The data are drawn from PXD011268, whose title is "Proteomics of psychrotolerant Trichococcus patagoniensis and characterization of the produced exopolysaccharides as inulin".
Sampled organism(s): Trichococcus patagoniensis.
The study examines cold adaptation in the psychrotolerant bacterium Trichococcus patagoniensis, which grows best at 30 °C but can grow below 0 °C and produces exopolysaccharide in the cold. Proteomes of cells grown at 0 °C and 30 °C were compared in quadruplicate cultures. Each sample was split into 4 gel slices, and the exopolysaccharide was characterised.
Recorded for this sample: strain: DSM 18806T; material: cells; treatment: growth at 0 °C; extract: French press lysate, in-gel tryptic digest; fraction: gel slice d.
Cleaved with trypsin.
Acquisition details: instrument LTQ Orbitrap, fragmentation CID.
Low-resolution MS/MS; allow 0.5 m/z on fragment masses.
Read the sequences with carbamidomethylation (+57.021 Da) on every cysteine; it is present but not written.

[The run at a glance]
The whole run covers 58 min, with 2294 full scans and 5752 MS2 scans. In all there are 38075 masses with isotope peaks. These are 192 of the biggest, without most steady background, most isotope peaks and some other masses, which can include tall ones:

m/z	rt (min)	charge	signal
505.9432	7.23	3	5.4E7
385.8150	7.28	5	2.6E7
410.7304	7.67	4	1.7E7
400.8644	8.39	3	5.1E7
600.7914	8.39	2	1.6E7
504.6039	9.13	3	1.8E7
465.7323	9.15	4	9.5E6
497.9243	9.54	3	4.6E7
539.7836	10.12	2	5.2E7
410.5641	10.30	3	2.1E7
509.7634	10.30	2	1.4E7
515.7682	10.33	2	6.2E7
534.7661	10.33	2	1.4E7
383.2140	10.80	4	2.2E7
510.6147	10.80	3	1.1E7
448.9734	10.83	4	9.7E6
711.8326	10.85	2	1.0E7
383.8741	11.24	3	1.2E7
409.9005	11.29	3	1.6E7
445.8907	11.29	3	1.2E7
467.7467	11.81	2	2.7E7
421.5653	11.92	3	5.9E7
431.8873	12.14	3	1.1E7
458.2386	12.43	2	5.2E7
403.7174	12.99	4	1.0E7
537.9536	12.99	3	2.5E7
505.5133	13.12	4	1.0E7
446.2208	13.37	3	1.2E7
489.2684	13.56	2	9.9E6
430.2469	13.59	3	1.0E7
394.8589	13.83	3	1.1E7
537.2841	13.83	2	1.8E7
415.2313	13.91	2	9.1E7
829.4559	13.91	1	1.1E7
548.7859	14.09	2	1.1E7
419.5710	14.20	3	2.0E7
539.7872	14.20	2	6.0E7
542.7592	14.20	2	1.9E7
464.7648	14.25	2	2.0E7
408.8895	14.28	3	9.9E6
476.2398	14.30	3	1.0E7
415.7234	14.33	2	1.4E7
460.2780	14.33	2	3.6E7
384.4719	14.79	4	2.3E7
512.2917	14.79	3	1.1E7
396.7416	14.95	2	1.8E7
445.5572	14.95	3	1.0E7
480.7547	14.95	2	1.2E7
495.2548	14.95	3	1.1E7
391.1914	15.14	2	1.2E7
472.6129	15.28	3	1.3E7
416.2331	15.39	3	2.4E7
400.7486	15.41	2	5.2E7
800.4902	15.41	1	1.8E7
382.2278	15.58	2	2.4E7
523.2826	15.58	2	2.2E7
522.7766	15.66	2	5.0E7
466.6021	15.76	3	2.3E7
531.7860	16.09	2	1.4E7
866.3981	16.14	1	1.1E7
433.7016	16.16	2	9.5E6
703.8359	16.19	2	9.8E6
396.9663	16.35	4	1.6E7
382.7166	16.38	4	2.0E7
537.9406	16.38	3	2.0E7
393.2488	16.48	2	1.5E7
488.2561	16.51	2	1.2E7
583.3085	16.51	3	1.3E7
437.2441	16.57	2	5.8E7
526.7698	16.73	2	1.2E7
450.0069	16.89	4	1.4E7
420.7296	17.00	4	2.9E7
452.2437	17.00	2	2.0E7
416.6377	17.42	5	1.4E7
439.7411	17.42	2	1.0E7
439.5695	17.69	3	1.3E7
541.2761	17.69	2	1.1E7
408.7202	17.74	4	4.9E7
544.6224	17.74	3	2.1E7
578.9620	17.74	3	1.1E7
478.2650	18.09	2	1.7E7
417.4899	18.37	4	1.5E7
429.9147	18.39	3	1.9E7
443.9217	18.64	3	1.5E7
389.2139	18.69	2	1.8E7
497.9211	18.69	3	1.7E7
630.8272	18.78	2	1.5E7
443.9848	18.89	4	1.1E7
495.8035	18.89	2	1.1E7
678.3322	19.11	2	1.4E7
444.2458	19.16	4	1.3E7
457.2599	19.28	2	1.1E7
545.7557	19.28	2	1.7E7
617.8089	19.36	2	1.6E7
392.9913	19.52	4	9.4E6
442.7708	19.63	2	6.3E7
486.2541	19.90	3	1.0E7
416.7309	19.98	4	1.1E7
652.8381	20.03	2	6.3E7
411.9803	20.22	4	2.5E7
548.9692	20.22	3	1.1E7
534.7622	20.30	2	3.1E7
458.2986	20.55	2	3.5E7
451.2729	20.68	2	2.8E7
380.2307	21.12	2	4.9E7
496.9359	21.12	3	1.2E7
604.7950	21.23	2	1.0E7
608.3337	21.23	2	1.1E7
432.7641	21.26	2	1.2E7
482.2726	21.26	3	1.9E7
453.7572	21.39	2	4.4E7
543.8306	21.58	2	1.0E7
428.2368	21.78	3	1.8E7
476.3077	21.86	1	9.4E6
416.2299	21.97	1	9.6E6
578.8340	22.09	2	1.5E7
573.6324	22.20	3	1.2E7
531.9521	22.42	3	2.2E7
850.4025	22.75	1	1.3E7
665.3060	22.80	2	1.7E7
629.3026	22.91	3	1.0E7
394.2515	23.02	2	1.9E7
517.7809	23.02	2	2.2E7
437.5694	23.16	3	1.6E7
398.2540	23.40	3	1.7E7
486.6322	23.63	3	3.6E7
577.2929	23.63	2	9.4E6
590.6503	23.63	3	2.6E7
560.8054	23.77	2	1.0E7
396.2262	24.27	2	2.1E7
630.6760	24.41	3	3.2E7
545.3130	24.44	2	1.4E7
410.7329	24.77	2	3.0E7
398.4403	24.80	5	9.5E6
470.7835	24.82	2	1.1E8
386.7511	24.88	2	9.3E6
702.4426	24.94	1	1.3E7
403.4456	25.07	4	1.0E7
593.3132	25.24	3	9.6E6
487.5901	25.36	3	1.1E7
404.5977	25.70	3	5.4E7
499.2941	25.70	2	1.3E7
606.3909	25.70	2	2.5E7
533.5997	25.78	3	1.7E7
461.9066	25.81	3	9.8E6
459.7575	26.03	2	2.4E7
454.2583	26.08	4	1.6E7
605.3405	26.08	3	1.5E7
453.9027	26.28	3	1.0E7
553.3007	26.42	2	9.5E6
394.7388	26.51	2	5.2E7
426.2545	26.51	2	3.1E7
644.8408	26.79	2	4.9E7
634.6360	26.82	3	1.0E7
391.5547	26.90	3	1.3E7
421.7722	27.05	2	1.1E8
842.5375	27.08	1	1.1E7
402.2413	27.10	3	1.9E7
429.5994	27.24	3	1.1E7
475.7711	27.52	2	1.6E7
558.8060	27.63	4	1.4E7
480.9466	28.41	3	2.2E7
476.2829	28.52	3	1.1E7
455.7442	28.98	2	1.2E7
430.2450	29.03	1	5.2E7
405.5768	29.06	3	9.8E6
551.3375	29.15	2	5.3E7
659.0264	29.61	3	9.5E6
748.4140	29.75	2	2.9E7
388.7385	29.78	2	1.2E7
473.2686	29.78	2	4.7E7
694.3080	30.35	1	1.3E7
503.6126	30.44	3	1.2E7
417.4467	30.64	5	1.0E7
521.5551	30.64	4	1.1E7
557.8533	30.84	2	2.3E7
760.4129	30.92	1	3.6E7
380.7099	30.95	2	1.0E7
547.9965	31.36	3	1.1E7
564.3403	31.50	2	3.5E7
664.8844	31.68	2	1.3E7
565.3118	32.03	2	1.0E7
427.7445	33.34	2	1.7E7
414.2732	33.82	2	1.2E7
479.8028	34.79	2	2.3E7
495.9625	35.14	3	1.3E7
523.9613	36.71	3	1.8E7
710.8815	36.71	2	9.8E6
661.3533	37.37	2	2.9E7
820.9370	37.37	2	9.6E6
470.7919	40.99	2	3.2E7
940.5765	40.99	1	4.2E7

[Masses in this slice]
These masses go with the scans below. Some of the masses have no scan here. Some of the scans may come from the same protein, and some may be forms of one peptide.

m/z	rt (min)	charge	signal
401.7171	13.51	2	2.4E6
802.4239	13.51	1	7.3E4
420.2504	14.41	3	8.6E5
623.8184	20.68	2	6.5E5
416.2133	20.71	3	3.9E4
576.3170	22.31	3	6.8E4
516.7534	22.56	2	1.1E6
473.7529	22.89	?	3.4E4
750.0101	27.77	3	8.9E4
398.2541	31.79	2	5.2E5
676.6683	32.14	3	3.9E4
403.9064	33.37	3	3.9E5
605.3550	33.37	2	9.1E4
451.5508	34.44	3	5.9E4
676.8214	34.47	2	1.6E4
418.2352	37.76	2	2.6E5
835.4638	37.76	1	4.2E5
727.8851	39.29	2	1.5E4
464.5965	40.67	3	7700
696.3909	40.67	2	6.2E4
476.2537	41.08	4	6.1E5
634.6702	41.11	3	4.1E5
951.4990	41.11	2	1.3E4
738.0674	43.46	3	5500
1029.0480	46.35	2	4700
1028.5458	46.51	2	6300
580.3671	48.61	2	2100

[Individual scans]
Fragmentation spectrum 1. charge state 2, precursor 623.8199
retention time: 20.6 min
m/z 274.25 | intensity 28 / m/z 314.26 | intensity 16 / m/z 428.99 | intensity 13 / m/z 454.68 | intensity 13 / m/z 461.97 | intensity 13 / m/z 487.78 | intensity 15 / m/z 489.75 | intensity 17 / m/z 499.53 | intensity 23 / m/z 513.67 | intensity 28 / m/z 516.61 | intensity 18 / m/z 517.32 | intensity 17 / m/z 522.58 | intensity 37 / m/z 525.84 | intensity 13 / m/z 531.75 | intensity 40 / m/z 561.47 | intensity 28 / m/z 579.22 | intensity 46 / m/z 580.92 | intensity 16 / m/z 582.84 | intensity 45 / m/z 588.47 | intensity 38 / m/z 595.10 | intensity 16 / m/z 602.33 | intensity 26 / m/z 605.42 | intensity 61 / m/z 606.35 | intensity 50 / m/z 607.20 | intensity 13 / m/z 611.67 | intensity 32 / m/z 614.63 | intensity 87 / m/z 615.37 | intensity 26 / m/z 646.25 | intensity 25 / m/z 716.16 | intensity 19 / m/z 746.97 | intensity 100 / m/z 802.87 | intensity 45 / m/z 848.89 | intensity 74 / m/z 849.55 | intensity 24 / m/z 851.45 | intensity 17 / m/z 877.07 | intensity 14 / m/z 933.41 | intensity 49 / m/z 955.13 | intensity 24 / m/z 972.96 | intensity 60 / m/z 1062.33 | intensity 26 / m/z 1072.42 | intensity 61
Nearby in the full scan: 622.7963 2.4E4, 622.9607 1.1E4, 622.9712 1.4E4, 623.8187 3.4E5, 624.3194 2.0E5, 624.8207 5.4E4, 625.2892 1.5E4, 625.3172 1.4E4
Fragment ions: {"y2": 274.25, "b3": 314.26, "b4": 428.99, "y10(2+)": 531.75, "y11(2+)": 588.47, "parent-H2O(2+)": 614.63, "y6": 646.25, "b7": 716.16, "y7": 746.97, "y9": 933.41, "y10": 1062.33, "b11": 1072.42}
Putative peptide: ALEDATDSGIVR
P(correct): 99%

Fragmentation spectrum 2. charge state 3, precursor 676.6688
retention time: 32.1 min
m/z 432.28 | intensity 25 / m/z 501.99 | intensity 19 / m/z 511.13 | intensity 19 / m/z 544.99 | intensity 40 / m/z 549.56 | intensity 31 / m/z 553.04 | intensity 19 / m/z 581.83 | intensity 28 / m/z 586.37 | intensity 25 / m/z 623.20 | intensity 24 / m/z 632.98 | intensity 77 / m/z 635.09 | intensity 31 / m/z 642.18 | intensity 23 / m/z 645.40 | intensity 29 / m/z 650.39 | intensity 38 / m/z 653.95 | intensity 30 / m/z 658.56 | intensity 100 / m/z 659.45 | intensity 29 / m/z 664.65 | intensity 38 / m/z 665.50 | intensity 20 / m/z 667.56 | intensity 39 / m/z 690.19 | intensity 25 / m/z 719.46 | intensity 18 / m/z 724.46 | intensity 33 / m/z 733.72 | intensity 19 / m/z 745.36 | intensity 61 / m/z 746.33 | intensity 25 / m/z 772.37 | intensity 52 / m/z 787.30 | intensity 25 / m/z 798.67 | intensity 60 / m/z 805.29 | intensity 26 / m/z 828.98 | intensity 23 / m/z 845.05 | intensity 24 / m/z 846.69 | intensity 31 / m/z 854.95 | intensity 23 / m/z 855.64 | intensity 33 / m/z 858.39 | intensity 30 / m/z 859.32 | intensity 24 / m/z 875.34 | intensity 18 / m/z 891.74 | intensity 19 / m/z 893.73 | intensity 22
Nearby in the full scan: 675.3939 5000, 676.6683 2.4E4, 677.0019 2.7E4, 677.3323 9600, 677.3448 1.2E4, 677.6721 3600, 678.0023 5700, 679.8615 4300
Fragment ions: {"y4": 432.28, "b8(2+)": 511.13, "b10(2+)": 632.98, "y11(2+)": 642.18, "y6": 650.39, "b11(2+)": 690.19, "b12(2+)": 733.72, "b6": 745.36, "b6 M+1": 746.33, "b13(2+)": 798.67, "y14(2+)": 828.98, "b14(2+)": 855.64, "b7": 858.39}
Putative peptide: KDQPIYLYDQNSMLSGR
P(correct): 99%

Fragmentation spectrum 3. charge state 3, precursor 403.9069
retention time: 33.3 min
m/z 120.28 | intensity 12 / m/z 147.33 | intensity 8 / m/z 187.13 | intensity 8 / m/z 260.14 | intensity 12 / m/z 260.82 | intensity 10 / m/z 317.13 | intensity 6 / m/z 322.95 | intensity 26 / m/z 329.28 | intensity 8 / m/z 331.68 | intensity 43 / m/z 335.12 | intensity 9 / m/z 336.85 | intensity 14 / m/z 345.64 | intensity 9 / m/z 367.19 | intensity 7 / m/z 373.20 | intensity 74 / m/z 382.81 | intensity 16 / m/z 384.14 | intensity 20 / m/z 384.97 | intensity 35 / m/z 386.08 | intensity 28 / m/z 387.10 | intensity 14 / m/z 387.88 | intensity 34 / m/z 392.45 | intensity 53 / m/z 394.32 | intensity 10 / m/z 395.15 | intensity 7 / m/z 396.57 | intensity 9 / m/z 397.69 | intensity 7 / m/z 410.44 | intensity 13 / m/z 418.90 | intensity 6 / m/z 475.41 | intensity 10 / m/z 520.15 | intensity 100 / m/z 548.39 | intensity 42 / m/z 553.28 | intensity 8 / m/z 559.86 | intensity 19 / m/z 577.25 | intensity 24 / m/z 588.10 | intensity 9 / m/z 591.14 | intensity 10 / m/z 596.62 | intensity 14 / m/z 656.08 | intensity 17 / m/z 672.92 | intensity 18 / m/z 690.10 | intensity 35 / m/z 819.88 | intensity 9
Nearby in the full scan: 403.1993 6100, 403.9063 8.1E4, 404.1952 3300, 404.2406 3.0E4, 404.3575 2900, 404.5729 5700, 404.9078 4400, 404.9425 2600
Fragment ions: {"y3(2+)": 187.13, "y2": 260.14, "y4(2+)": 260.82, "b3": 335.12, "b6-H2O(2+)": 336.85, "b6(2+)": 345.64, "y3": 373.20, "y4 or y8(2+)": 520.15, "y9(2+)": 548.39, "b5": 577.25}
Putative peptide: NGYKNIFILK
P(correct): 99%

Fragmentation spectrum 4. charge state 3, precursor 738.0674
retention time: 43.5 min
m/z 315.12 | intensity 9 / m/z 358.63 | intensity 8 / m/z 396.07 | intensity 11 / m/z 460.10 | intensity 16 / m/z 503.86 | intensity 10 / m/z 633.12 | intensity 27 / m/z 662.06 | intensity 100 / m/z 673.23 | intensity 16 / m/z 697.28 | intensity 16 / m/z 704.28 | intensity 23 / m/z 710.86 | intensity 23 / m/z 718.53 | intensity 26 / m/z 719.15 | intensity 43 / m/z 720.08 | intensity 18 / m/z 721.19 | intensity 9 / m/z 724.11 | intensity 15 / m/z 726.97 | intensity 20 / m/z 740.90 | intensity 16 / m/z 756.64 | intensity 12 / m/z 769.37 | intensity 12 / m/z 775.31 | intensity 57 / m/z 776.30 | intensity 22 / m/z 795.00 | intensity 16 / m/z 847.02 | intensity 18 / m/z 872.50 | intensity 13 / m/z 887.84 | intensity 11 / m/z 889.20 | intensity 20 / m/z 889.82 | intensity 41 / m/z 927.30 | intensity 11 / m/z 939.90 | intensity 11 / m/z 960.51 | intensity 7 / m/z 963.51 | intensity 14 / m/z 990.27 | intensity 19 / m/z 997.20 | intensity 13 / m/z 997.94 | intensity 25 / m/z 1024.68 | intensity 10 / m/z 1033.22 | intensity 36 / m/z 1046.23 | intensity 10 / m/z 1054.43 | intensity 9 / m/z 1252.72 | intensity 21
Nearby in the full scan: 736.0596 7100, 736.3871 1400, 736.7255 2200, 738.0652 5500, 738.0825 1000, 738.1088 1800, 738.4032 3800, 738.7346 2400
Fragment ions: {"y3-H2O": 315.12, "y6 or b12(2+)": 662.06, "b13(2+)": 719.15, "b16(2+)": 889.82, "y9": 960.51, "b18(2+)": 997.94, "b19-H2O(2+)": 1024.68, "b19(2+)": 1033.22, "b9": 1054.43, "b11": 1252.72}
Putative peptide: RIQEVEGIEVVAINDLTDAK
P(correct): 90%

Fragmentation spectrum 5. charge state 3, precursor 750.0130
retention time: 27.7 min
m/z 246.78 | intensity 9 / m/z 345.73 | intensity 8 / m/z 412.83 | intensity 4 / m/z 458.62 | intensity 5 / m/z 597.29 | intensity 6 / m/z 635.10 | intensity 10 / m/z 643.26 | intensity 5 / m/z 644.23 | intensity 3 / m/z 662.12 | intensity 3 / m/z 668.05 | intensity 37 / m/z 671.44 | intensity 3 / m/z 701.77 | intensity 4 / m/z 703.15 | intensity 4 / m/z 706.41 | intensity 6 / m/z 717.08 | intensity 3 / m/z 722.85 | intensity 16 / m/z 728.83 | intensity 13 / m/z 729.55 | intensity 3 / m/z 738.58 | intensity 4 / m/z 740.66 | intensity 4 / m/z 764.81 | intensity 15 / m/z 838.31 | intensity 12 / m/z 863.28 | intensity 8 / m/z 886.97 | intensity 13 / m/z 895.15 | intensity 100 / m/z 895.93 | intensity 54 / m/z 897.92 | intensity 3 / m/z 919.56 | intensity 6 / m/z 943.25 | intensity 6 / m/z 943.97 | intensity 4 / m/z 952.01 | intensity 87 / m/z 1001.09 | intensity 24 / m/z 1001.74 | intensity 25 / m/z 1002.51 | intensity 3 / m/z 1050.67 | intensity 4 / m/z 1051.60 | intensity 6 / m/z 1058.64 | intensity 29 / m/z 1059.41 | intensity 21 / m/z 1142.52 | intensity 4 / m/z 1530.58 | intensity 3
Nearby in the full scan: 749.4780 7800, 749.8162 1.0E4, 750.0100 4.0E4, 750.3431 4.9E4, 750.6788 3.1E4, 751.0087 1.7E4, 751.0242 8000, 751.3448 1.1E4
Fragment ions: {"b2": 246.78, "y15(3+)": 597.29, "y16(3+) or y11-NH3(2+)": 635.10, "y11(2+)": 643.26, "y17(3+)": 668.05, "b6-NH3": 703.15, "y18(3+)": 706.41, "y13(2+)": 764.81, "y14(2+)": 838.31, "y15(2+)": 895.15, "y16(2+)": 952.01, "y17(2+)": 1001.74, "b18(2+)": 1051.60, "y18(2+)": 1058.64}
Putative peptide: MDVINM[+15.9949]QDYGM[+15.9949]MNGEKVLK
P(correct): 45%
Other possibilities: MDVINM[+15.9949]QDYGMM[+15.9949]NGEKVLK (45%)

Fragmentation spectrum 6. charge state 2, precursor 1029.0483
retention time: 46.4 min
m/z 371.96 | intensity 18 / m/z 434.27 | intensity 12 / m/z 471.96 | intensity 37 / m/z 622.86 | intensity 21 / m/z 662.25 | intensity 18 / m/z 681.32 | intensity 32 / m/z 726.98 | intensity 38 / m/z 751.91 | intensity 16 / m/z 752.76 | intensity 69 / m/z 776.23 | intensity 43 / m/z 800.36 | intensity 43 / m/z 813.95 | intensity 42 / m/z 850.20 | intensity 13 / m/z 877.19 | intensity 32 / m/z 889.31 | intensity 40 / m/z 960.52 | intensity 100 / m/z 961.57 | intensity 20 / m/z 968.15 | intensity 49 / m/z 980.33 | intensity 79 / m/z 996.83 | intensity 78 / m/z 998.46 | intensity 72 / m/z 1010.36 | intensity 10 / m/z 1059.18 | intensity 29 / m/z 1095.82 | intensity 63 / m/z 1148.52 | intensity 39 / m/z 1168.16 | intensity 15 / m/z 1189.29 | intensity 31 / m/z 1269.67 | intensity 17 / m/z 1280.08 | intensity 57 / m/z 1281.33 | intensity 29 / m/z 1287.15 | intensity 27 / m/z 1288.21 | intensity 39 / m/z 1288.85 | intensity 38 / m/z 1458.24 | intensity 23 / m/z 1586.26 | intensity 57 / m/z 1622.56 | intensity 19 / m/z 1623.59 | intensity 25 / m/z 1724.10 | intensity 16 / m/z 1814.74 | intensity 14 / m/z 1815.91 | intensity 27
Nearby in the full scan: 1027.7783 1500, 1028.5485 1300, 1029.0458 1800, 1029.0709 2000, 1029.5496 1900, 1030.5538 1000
Fragment ions: {"b3": 371.96, "y4": 434.27, "y6": 662.25, "y7": 776.23, "y8": 889.31, "y9": 960.52, "y9 M+1": 961.57, "b9-H2O": 980.33, "b9": 998.46, "y10": 1059.18, "y12-H2O": 1269.67, "b15": 1623.59, "y17": 1814.74}
Putative peptide: IQ[+0.9840]EVEGIEVVAINDLTDAK
P(correct): 80%
Other possibilities: something else (20%)

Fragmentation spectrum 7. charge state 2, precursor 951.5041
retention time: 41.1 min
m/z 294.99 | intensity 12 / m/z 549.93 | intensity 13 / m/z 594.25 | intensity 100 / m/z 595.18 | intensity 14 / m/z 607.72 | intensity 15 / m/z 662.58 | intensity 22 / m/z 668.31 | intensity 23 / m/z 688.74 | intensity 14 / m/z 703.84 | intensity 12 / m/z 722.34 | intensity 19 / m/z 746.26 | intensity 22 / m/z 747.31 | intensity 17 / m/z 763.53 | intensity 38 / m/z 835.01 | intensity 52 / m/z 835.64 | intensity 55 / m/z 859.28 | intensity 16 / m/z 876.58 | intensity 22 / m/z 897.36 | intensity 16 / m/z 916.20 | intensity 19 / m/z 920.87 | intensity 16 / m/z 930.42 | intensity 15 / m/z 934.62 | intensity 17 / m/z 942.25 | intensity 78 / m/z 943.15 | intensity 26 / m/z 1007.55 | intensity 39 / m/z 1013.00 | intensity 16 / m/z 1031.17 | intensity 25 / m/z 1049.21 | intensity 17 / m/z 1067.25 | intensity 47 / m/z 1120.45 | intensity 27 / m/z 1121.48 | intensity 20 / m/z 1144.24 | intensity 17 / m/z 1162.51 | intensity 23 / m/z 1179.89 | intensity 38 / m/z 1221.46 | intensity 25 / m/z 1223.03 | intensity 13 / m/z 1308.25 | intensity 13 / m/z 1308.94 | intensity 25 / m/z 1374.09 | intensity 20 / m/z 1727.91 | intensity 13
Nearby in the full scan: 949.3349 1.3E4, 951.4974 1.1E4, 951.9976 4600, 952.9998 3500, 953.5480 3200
Fragment ions: {"y2-NH3": 294.99, "y5": 594.25, "y5 M+1": 595.18, "y12(2+)": 668.31, "y6": 722.34, "y7": 835.64, "parent-H2O(2+)": 942.25, "y9": 1007.55, "b10": 1067.25, "y10": 1120.45, "y10 M+1": 1121.48, "b11-H2O": 1162.51, "y11": 1221.46, "b16": 1727.91}
Putative peptide: ESFGFLTLGDLKPGQHR
P(correct): 99%

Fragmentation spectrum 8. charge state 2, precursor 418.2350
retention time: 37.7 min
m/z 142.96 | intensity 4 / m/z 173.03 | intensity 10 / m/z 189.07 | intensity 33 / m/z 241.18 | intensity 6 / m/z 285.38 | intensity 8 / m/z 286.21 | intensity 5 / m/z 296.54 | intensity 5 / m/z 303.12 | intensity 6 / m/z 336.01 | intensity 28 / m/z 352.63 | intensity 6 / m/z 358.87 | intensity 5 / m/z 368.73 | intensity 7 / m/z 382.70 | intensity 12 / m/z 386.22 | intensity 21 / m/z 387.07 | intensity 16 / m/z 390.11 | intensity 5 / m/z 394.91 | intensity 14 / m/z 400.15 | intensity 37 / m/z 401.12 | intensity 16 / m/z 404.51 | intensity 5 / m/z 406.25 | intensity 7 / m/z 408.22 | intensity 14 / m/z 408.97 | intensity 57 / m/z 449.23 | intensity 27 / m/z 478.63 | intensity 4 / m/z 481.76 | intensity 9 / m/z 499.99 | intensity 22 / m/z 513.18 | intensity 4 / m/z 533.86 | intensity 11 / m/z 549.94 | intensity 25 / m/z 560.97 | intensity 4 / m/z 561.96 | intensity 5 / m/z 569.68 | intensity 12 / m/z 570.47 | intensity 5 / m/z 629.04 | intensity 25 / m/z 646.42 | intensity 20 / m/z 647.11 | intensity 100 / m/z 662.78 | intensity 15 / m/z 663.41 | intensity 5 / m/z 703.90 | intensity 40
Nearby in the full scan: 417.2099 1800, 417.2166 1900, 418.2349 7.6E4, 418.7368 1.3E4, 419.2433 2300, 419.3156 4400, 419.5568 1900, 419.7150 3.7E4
Fragment ions: {"b2": 173.03, "y2": 189.07, "y3": 336.01, "parent-H2O(2+)": 408.97, "y4": 449.23, "b5": 499.99, "y5": 549.94, "b6": 647.11, "y6": 663.41}
Putative peptide: TALTLM[+15.9949]GL
P(correct): 99%

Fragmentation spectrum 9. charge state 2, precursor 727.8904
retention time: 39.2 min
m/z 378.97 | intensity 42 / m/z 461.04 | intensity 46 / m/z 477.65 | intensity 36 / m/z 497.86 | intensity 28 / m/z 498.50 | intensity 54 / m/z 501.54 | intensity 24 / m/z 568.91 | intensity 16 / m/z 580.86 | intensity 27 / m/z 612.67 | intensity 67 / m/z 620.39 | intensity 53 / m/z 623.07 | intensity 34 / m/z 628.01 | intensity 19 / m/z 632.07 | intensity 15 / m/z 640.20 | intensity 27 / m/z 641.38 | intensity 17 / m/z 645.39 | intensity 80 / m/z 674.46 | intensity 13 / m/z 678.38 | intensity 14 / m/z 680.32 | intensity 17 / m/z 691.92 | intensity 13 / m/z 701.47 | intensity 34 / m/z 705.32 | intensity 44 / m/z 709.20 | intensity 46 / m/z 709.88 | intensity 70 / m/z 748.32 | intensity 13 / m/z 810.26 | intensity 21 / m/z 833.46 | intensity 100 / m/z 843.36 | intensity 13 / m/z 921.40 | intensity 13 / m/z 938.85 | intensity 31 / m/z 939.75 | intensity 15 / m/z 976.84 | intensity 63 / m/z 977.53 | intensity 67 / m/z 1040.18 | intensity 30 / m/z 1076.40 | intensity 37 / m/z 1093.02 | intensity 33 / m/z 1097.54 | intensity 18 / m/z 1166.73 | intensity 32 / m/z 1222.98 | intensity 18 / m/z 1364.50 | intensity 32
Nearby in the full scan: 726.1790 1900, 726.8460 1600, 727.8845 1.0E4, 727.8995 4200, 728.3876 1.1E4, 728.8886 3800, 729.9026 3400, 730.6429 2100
Fragment ions: {"b3": 378.97, "y8(2+) or b4-NH3": 461.04, "y4": 498.50, "y11(2+)": 620.39, "y5": 645.39, "b7-H2O": 705.32, "b8": 810.26, "y7": 833.46, "y9": 977.53, "y10": 1076.40}
Putative peptide: TNYVGSTSFPLLR
P(correct): 99%

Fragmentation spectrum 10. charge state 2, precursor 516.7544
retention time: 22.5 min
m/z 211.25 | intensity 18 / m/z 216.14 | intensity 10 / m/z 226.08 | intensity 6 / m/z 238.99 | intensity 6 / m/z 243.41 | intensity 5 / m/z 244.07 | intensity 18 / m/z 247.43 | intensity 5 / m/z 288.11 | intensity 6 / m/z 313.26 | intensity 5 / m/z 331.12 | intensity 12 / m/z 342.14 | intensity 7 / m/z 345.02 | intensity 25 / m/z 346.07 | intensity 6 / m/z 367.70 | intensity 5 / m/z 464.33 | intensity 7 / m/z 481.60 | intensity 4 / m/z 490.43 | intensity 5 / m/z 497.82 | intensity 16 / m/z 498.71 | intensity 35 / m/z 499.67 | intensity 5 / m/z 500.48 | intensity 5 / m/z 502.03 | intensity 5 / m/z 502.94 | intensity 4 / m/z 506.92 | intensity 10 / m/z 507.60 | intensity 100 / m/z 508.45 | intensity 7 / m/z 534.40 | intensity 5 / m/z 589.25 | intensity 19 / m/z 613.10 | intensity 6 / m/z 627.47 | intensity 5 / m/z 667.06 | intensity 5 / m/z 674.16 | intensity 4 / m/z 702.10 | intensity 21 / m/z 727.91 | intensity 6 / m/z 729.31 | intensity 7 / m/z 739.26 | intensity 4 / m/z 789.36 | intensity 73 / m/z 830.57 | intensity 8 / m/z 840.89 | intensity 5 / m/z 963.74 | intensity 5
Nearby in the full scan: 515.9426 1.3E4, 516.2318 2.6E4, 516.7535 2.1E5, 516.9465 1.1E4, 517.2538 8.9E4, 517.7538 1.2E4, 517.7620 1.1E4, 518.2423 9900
Fragment ions: {"y2-H2O": 226.08, "y2": 244.07, "b3 or y3": 331.12, "parent-H2O(2+)": 507.60, "b6 or y6": 702.10, "b7": 789.36}
Putative peptide: AMKM[+15.9949]HSSPK
P(correct): 65%
Other possibilities: something else (35%)

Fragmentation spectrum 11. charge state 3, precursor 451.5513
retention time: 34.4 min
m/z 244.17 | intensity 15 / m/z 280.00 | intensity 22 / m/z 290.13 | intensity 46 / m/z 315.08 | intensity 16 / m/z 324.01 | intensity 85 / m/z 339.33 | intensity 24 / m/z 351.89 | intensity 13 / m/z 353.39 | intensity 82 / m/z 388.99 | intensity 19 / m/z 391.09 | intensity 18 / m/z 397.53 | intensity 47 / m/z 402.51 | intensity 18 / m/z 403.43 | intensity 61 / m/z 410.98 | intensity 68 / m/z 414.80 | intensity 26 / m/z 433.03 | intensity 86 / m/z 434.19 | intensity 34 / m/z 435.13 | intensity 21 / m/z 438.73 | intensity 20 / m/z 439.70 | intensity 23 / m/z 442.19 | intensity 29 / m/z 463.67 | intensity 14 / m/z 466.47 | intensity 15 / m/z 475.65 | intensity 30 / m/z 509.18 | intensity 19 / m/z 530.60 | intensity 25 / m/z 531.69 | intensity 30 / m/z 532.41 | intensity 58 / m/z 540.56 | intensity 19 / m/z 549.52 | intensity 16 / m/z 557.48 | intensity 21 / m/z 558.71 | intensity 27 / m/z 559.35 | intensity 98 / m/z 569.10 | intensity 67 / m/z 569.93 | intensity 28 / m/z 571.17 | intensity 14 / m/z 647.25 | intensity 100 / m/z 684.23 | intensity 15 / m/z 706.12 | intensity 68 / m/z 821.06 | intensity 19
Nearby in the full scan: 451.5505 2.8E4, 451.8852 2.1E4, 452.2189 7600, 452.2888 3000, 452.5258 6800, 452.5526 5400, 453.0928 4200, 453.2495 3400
Fragment ions: {"b2": 244.17, "y2": 290.13, "y5(2+)": 324.01, "y6(2+)": 397.53, "y3": 403.43, "b7(2+)": 410.98, "b8(2+)": 475.65, "y4 or b9(2+)": 532.41, "b5": 559.35, "y5": 647.25}
Putative peptide: DKDSLFDELDR
P(correct): 99%

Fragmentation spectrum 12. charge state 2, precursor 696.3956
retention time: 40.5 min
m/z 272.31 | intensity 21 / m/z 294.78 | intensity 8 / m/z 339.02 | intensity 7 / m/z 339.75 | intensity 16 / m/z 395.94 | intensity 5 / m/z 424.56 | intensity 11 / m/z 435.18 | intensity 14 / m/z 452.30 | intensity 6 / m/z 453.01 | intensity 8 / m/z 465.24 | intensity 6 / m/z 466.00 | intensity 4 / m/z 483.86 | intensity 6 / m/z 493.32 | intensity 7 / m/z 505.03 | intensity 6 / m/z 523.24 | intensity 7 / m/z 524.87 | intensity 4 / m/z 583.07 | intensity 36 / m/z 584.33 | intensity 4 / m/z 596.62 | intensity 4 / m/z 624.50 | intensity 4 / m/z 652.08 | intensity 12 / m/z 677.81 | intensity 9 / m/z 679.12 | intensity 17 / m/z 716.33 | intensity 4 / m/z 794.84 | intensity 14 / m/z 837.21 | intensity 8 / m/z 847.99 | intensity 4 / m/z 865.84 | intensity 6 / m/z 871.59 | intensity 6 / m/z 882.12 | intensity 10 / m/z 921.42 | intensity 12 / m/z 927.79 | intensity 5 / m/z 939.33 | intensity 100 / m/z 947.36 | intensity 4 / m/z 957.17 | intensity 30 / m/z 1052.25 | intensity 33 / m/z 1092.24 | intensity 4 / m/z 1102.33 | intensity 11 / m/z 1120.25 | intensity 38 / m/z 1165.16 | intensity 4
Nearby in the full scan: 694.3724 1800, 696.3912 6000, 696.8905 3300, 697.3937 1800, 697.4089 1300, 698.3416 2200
Fragment ions: {"b4-H2O or y3": 435.18, "b4": 453.01, "y10(2+)": 583.07, "y7": 882.12, "y8": 939.33, "b9": 957.17, "y9": 1052.25, "b10-H2O": 1102.33, "b10": 1120.25, "y10": 1165.16}
Putative peptide: LLLLGSSCIYPR
P(correct): 99%

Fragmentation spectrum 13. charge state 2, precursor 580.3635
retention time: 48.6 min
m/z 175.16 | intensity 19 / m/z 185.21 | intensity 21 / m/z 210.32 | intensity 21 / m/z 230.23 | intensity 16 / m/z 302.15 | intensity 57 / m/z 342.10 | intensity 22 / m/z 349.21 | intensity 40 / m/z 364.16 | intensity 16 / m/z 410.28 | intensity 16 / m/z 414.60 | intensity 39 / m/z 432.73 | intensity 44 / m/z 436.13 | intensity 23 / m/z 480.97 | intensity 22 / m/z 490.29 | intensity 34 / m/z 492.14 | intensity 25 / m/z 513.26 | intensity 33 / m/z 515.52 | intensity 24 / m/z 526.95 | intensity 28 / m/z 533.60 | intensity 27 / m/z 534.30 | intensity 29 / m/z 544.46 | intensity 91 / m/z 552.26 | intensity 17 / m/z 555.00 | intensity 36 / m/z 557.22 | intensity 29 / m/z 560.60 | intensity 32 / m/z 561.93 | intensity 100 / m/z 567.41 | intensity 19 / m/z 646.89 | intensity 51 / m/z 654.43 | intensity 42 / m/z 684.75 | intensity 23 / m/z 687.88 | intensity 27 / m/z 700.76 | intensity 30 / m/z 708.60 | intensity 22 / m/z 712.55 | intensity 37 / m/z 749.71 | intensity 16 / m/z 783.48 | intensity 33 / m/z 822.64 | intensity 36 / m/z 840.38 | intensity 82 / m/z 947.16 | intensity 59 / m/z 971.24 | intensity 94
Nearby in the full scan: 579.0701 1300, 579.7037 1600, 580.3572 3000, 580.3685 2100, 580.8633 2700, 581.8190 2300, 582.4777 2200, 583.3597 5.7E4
Fragment ions: {"b7(2+)": 364.16, "b5": 513.26, "y5": 534.30, "y6": 646.89, "b8": 840.38, "y9": 947.16, "b9": 971.24}
Putative peptide: VLKTALTLMGL
P(correct): 75%
Other possibilities: something else (25%)

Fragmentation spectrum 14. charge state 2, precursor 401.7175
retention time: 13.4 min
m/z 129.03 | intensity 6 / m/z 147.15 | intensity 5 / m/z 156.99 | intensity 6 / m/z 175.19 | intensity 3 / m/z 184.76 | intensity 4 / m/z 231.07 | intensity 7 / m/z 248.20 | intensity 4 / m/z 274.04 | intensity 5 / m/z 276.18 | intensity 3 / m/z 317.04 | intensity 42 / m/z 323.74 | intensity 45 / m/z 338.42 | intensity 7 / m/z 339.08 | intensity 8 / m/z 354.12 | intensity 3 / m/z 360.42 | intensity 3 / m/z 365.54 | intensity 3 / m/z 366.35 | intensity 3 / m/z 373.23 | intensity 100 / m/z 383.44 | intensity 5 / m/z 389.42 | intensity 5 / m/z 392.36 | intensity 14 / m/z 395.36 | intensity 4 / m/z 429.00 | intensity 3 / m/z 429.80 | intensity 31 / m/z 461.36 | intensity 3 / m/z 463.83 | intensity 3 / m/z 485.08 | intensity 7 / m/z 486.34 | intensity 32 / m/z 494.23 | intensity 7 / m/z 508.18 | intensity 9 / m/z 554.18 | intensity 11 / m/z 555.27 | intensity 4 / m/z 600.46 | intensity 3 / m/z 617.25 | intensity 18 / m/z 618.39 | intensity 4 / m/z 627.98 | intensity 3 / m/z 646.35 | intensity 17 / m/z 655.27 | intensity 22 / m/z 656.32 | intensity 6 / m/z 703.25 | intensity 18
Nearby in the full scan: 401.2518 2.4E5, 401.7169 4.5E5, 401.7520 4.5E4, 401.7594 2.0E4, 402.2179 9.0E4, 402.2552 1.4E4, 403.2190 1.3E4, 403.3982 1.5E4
Fragment ions: {"a2": 129.03, "y1": 175.19, "y2": 276.18, "b3": 317.04, "y5(2+)": 323.74, "y3": 373.23, "parent-H2O(2+)": 392.36, "y4": 486.34, "y5": 646.35, "y6": 703.25}
Putative peptide: VGCIPTR
P(correct): 99%

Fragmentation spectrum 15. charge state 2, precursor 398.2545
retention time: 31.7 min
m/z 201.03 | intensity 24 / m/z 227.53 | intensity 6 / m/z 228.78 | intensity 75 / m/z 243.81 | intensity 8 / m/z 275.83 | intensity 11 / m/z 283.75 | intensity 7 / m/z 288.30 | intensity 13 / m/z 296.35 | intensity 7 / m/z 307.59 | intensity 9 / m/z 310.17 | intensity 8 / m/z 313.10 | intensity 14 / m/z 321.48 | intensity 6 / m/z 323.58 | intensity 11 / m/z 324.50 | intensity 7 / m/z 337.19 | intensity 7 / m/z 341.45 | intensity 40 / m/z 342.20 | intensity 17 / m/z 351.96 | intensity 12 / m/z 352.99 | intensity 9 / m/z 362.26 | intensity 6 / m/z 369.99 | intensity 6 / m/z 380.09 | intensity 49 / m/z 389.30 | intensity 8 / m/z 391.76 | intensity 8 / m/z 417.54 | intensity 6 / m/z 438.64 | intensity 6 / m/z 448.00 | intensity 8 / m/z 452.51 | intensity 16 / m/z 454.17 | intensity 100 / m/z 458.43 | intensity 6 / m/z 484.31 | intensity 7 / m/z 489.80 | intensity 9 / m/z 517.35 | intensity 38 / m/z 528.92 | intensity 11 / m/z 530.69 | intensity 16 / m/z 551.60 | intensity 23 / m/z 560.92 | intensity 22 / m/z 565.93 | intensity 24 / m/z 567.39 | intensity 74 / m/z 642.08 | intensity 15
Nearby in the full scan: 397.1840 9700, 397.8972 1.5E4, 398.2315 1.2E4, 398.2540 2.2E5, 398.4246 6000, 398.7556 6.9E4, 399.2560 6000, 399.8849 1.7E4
Fragment ions: {"a2": 201.03, "y4(2+)": 227.53, "b2": 228.78, "b3": 342.20, "parent-H2O(2+)": 389.30, "y4": 454.17, "y5": 567.39}
Putative peptide: DLIPIPK
P(correct): 55%
Other possibilities: something else (45%)

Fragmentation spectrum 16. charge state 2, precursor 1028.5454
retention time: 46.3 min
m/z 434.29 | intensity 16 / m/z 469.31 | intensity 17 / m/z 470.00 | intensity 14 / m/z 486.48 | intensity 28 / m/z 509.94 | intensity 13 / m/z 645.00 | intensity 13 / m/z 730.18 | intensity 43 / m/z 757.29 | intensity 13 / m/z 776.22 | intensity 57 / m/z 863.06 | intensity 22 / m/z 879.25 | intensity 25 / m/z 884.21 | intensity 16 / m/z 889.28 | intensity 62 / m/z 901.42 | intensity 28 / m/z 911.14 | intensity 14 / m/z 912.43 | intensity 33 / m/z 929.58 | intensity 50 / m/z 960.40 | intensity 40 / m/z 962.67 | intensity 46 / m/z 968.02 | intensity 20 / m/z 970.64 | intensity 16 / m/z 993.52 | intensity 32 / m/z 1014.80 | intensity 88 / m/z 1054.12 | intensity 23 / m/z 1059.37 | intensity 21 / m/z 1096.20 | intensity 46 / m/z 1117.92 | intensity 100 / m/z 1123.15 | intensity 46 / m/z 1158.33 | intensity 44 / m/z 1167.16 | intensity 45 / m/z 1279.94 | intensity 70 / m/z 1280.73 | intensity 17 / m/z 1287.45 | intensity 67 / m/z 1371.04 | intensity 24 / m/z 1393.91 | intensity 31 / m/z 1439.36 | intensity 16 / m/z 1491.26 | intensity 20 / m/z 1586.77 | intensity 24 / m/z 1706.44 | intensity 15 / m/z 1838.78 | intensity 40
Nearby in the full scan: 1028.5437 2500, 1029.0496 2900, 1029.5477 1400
Fragment ions: {"y4": 434.29, "b4": 470.00, "y6-NH3": 645.00, "y7": 776.22, "y8": 889.28, "y9": 960.40, "y10": 1059.37, "b10": 1096.20, "y11": 1158.33, "y12": 1287.45, "y15": 1586.77, "b17": 1838.78}
Putative peptide: IQEVEGIEVVAINDLTDAK
P(correct): 99%

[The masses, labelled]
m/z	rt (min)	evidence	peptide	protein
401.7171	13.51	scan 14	VGCIPTR	Pseudouridine synthase (A0A2T5ILJ4)
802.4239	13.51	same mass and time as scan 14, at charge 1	VGCIPTR	Pseudouridine synthase (A0A2T5ILJ4)
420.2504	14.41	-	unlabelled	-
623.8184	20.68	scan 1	ALEDATDSGIVR	Diketogulonate reductase-like aldo/keto reductase (A0A2T5IJY5)
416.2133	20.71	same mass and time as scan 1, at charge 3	ALEDATDSGIVR	Diketogulonate reductase-like aldo/keto reductase (A0A2T5IJY5)
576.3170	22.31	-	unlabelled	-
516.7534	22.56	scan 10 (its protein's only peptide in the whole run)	AMKM[+15.9949]HSSPK (uncertain)	Pseudouridine synthase (A0A2T5I9Y5), if the peptide is right (rests on one peptide)
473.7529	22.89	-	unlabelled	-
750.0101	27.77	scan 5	MDVINM[+15.9949]QDYGM[+15.9949]MNGEKVLK (site uncertain)	PTS system cellobiose-specific IIB component (A0A2T5IDA5)
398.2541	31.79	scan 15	DLIPIPK (uncertain)	Diketogulonate reductase-like aldo/keto reductase (A0A2T5IJY5), if the peptide is right
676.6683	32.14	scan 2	KDQPIYLYDQNSMLSGR	Rhodanese-related sulfurtransferase (A0A2T5ILE6)
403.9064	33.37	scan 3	NGYKNIFILK	Rhodanese-related sulfurtransferase (A0A2T5ILE6)
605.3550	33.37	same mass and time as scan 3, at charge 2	NGYKNIFILK	Rhodanese-related sulfurtransferase (A0A2T5ILE6)
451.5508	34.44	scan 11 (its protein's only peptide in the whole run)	DKDSLFDELDR	Universal stress protein (A0A2T5IBM5) (rests on one peptide)
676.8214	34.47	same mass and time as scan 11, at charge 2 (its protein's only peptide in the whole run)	DKDSLFDELDR	Universal stress protein (A0A2T5IBM5) (rests on one peptide)
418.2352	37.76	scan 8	TALTLM[+15.9949]GL	PTS system cellobiose-specific IIB component (A0A2T5IDA5)
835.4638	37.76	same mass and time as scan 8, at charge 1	TALTLM[+15.9949]GL	PTS system cellobiose-specific IIB component (A0A2T5IDA5)
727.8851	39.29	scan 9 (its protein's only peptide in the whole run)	TNYVGSTSFPLLR	Glycosyltransferase involved in cell wall biosynthesis (A0A2T5IQ25) (rests on one peptide)
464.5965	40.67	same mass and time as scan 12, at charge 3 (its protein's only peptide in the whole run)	LLLLGSSCIYPR	fcl (rests on one peptide)
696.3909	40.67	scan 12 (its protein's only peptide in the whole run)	LLLLGSSCIYPR	fcl (rests on one peptide)
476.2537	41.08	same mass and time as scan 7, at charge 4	ESFGFLTLGDLKPGQHR	Pseudouridine synthase (A0A2T5ILJ4)
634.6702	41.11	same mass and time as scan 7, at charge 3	ESFGFLTLGDLKPGQHR	Pseudouridine synthase (A0A2T5ILJ4)
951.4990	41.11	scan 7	ESFGFLTLGDLKPGQHR	Pseudouridine synthase (A0A2T5ILJ4)
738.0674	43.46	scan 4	RIQEVEGIEVVAINDLTDAK	Glyceraldehyde-3-phosphate dehydrogenase (A0A2T5IN64)
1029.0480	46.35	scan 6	IQ[+0.9840]EVEGIEVVAINDLTDAK (uncertain)	Glyceraldehyde-3-phosphate dehydrogenase (A0A2T5IN64), if the peptide is right
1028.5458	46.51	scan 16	IQEVEGIEVVAINDLTDAK	Glyceraldehyde-3-phosphate dehydrogenase (A0A2T5IN64)
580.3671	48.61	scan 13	VLKTALTLMGL (uncertain)	PTS system cellobiose-specific IIB component (A0A2T5IDA5), if the peptide is right

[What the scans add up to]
- Scans 2 and 3: 2 peptides of Rhodanese-related sulfurtransferase (C8U37_10719, A0A2T5ILE6). These scans cover residues 86-102 and 110-119 of its 133 residues.
- Scans 4 and 16: 2 peptides of Glyceraldehyde-3-phosphate dehydrogenase (C8U37_105161, A0A2T5IN64). These scans cover residues 20-39 of its 333 residues. Scan 6 may belong here too.
- Scans 5 and 8: 2 peptides of PTS system cellobiose-specific IIB component (C8U37_12052, A0A2T5IDA5). These scans cover residues 80-106 of its 106 residues. Scan 13 may belong here too.
- Scans 7 and 14: 2 peptides of Pseudouridine synthase (C8U37_10762, A0A2T5ILJ4). These scans cover residues 135-141 and 206-222 of its 245 residues.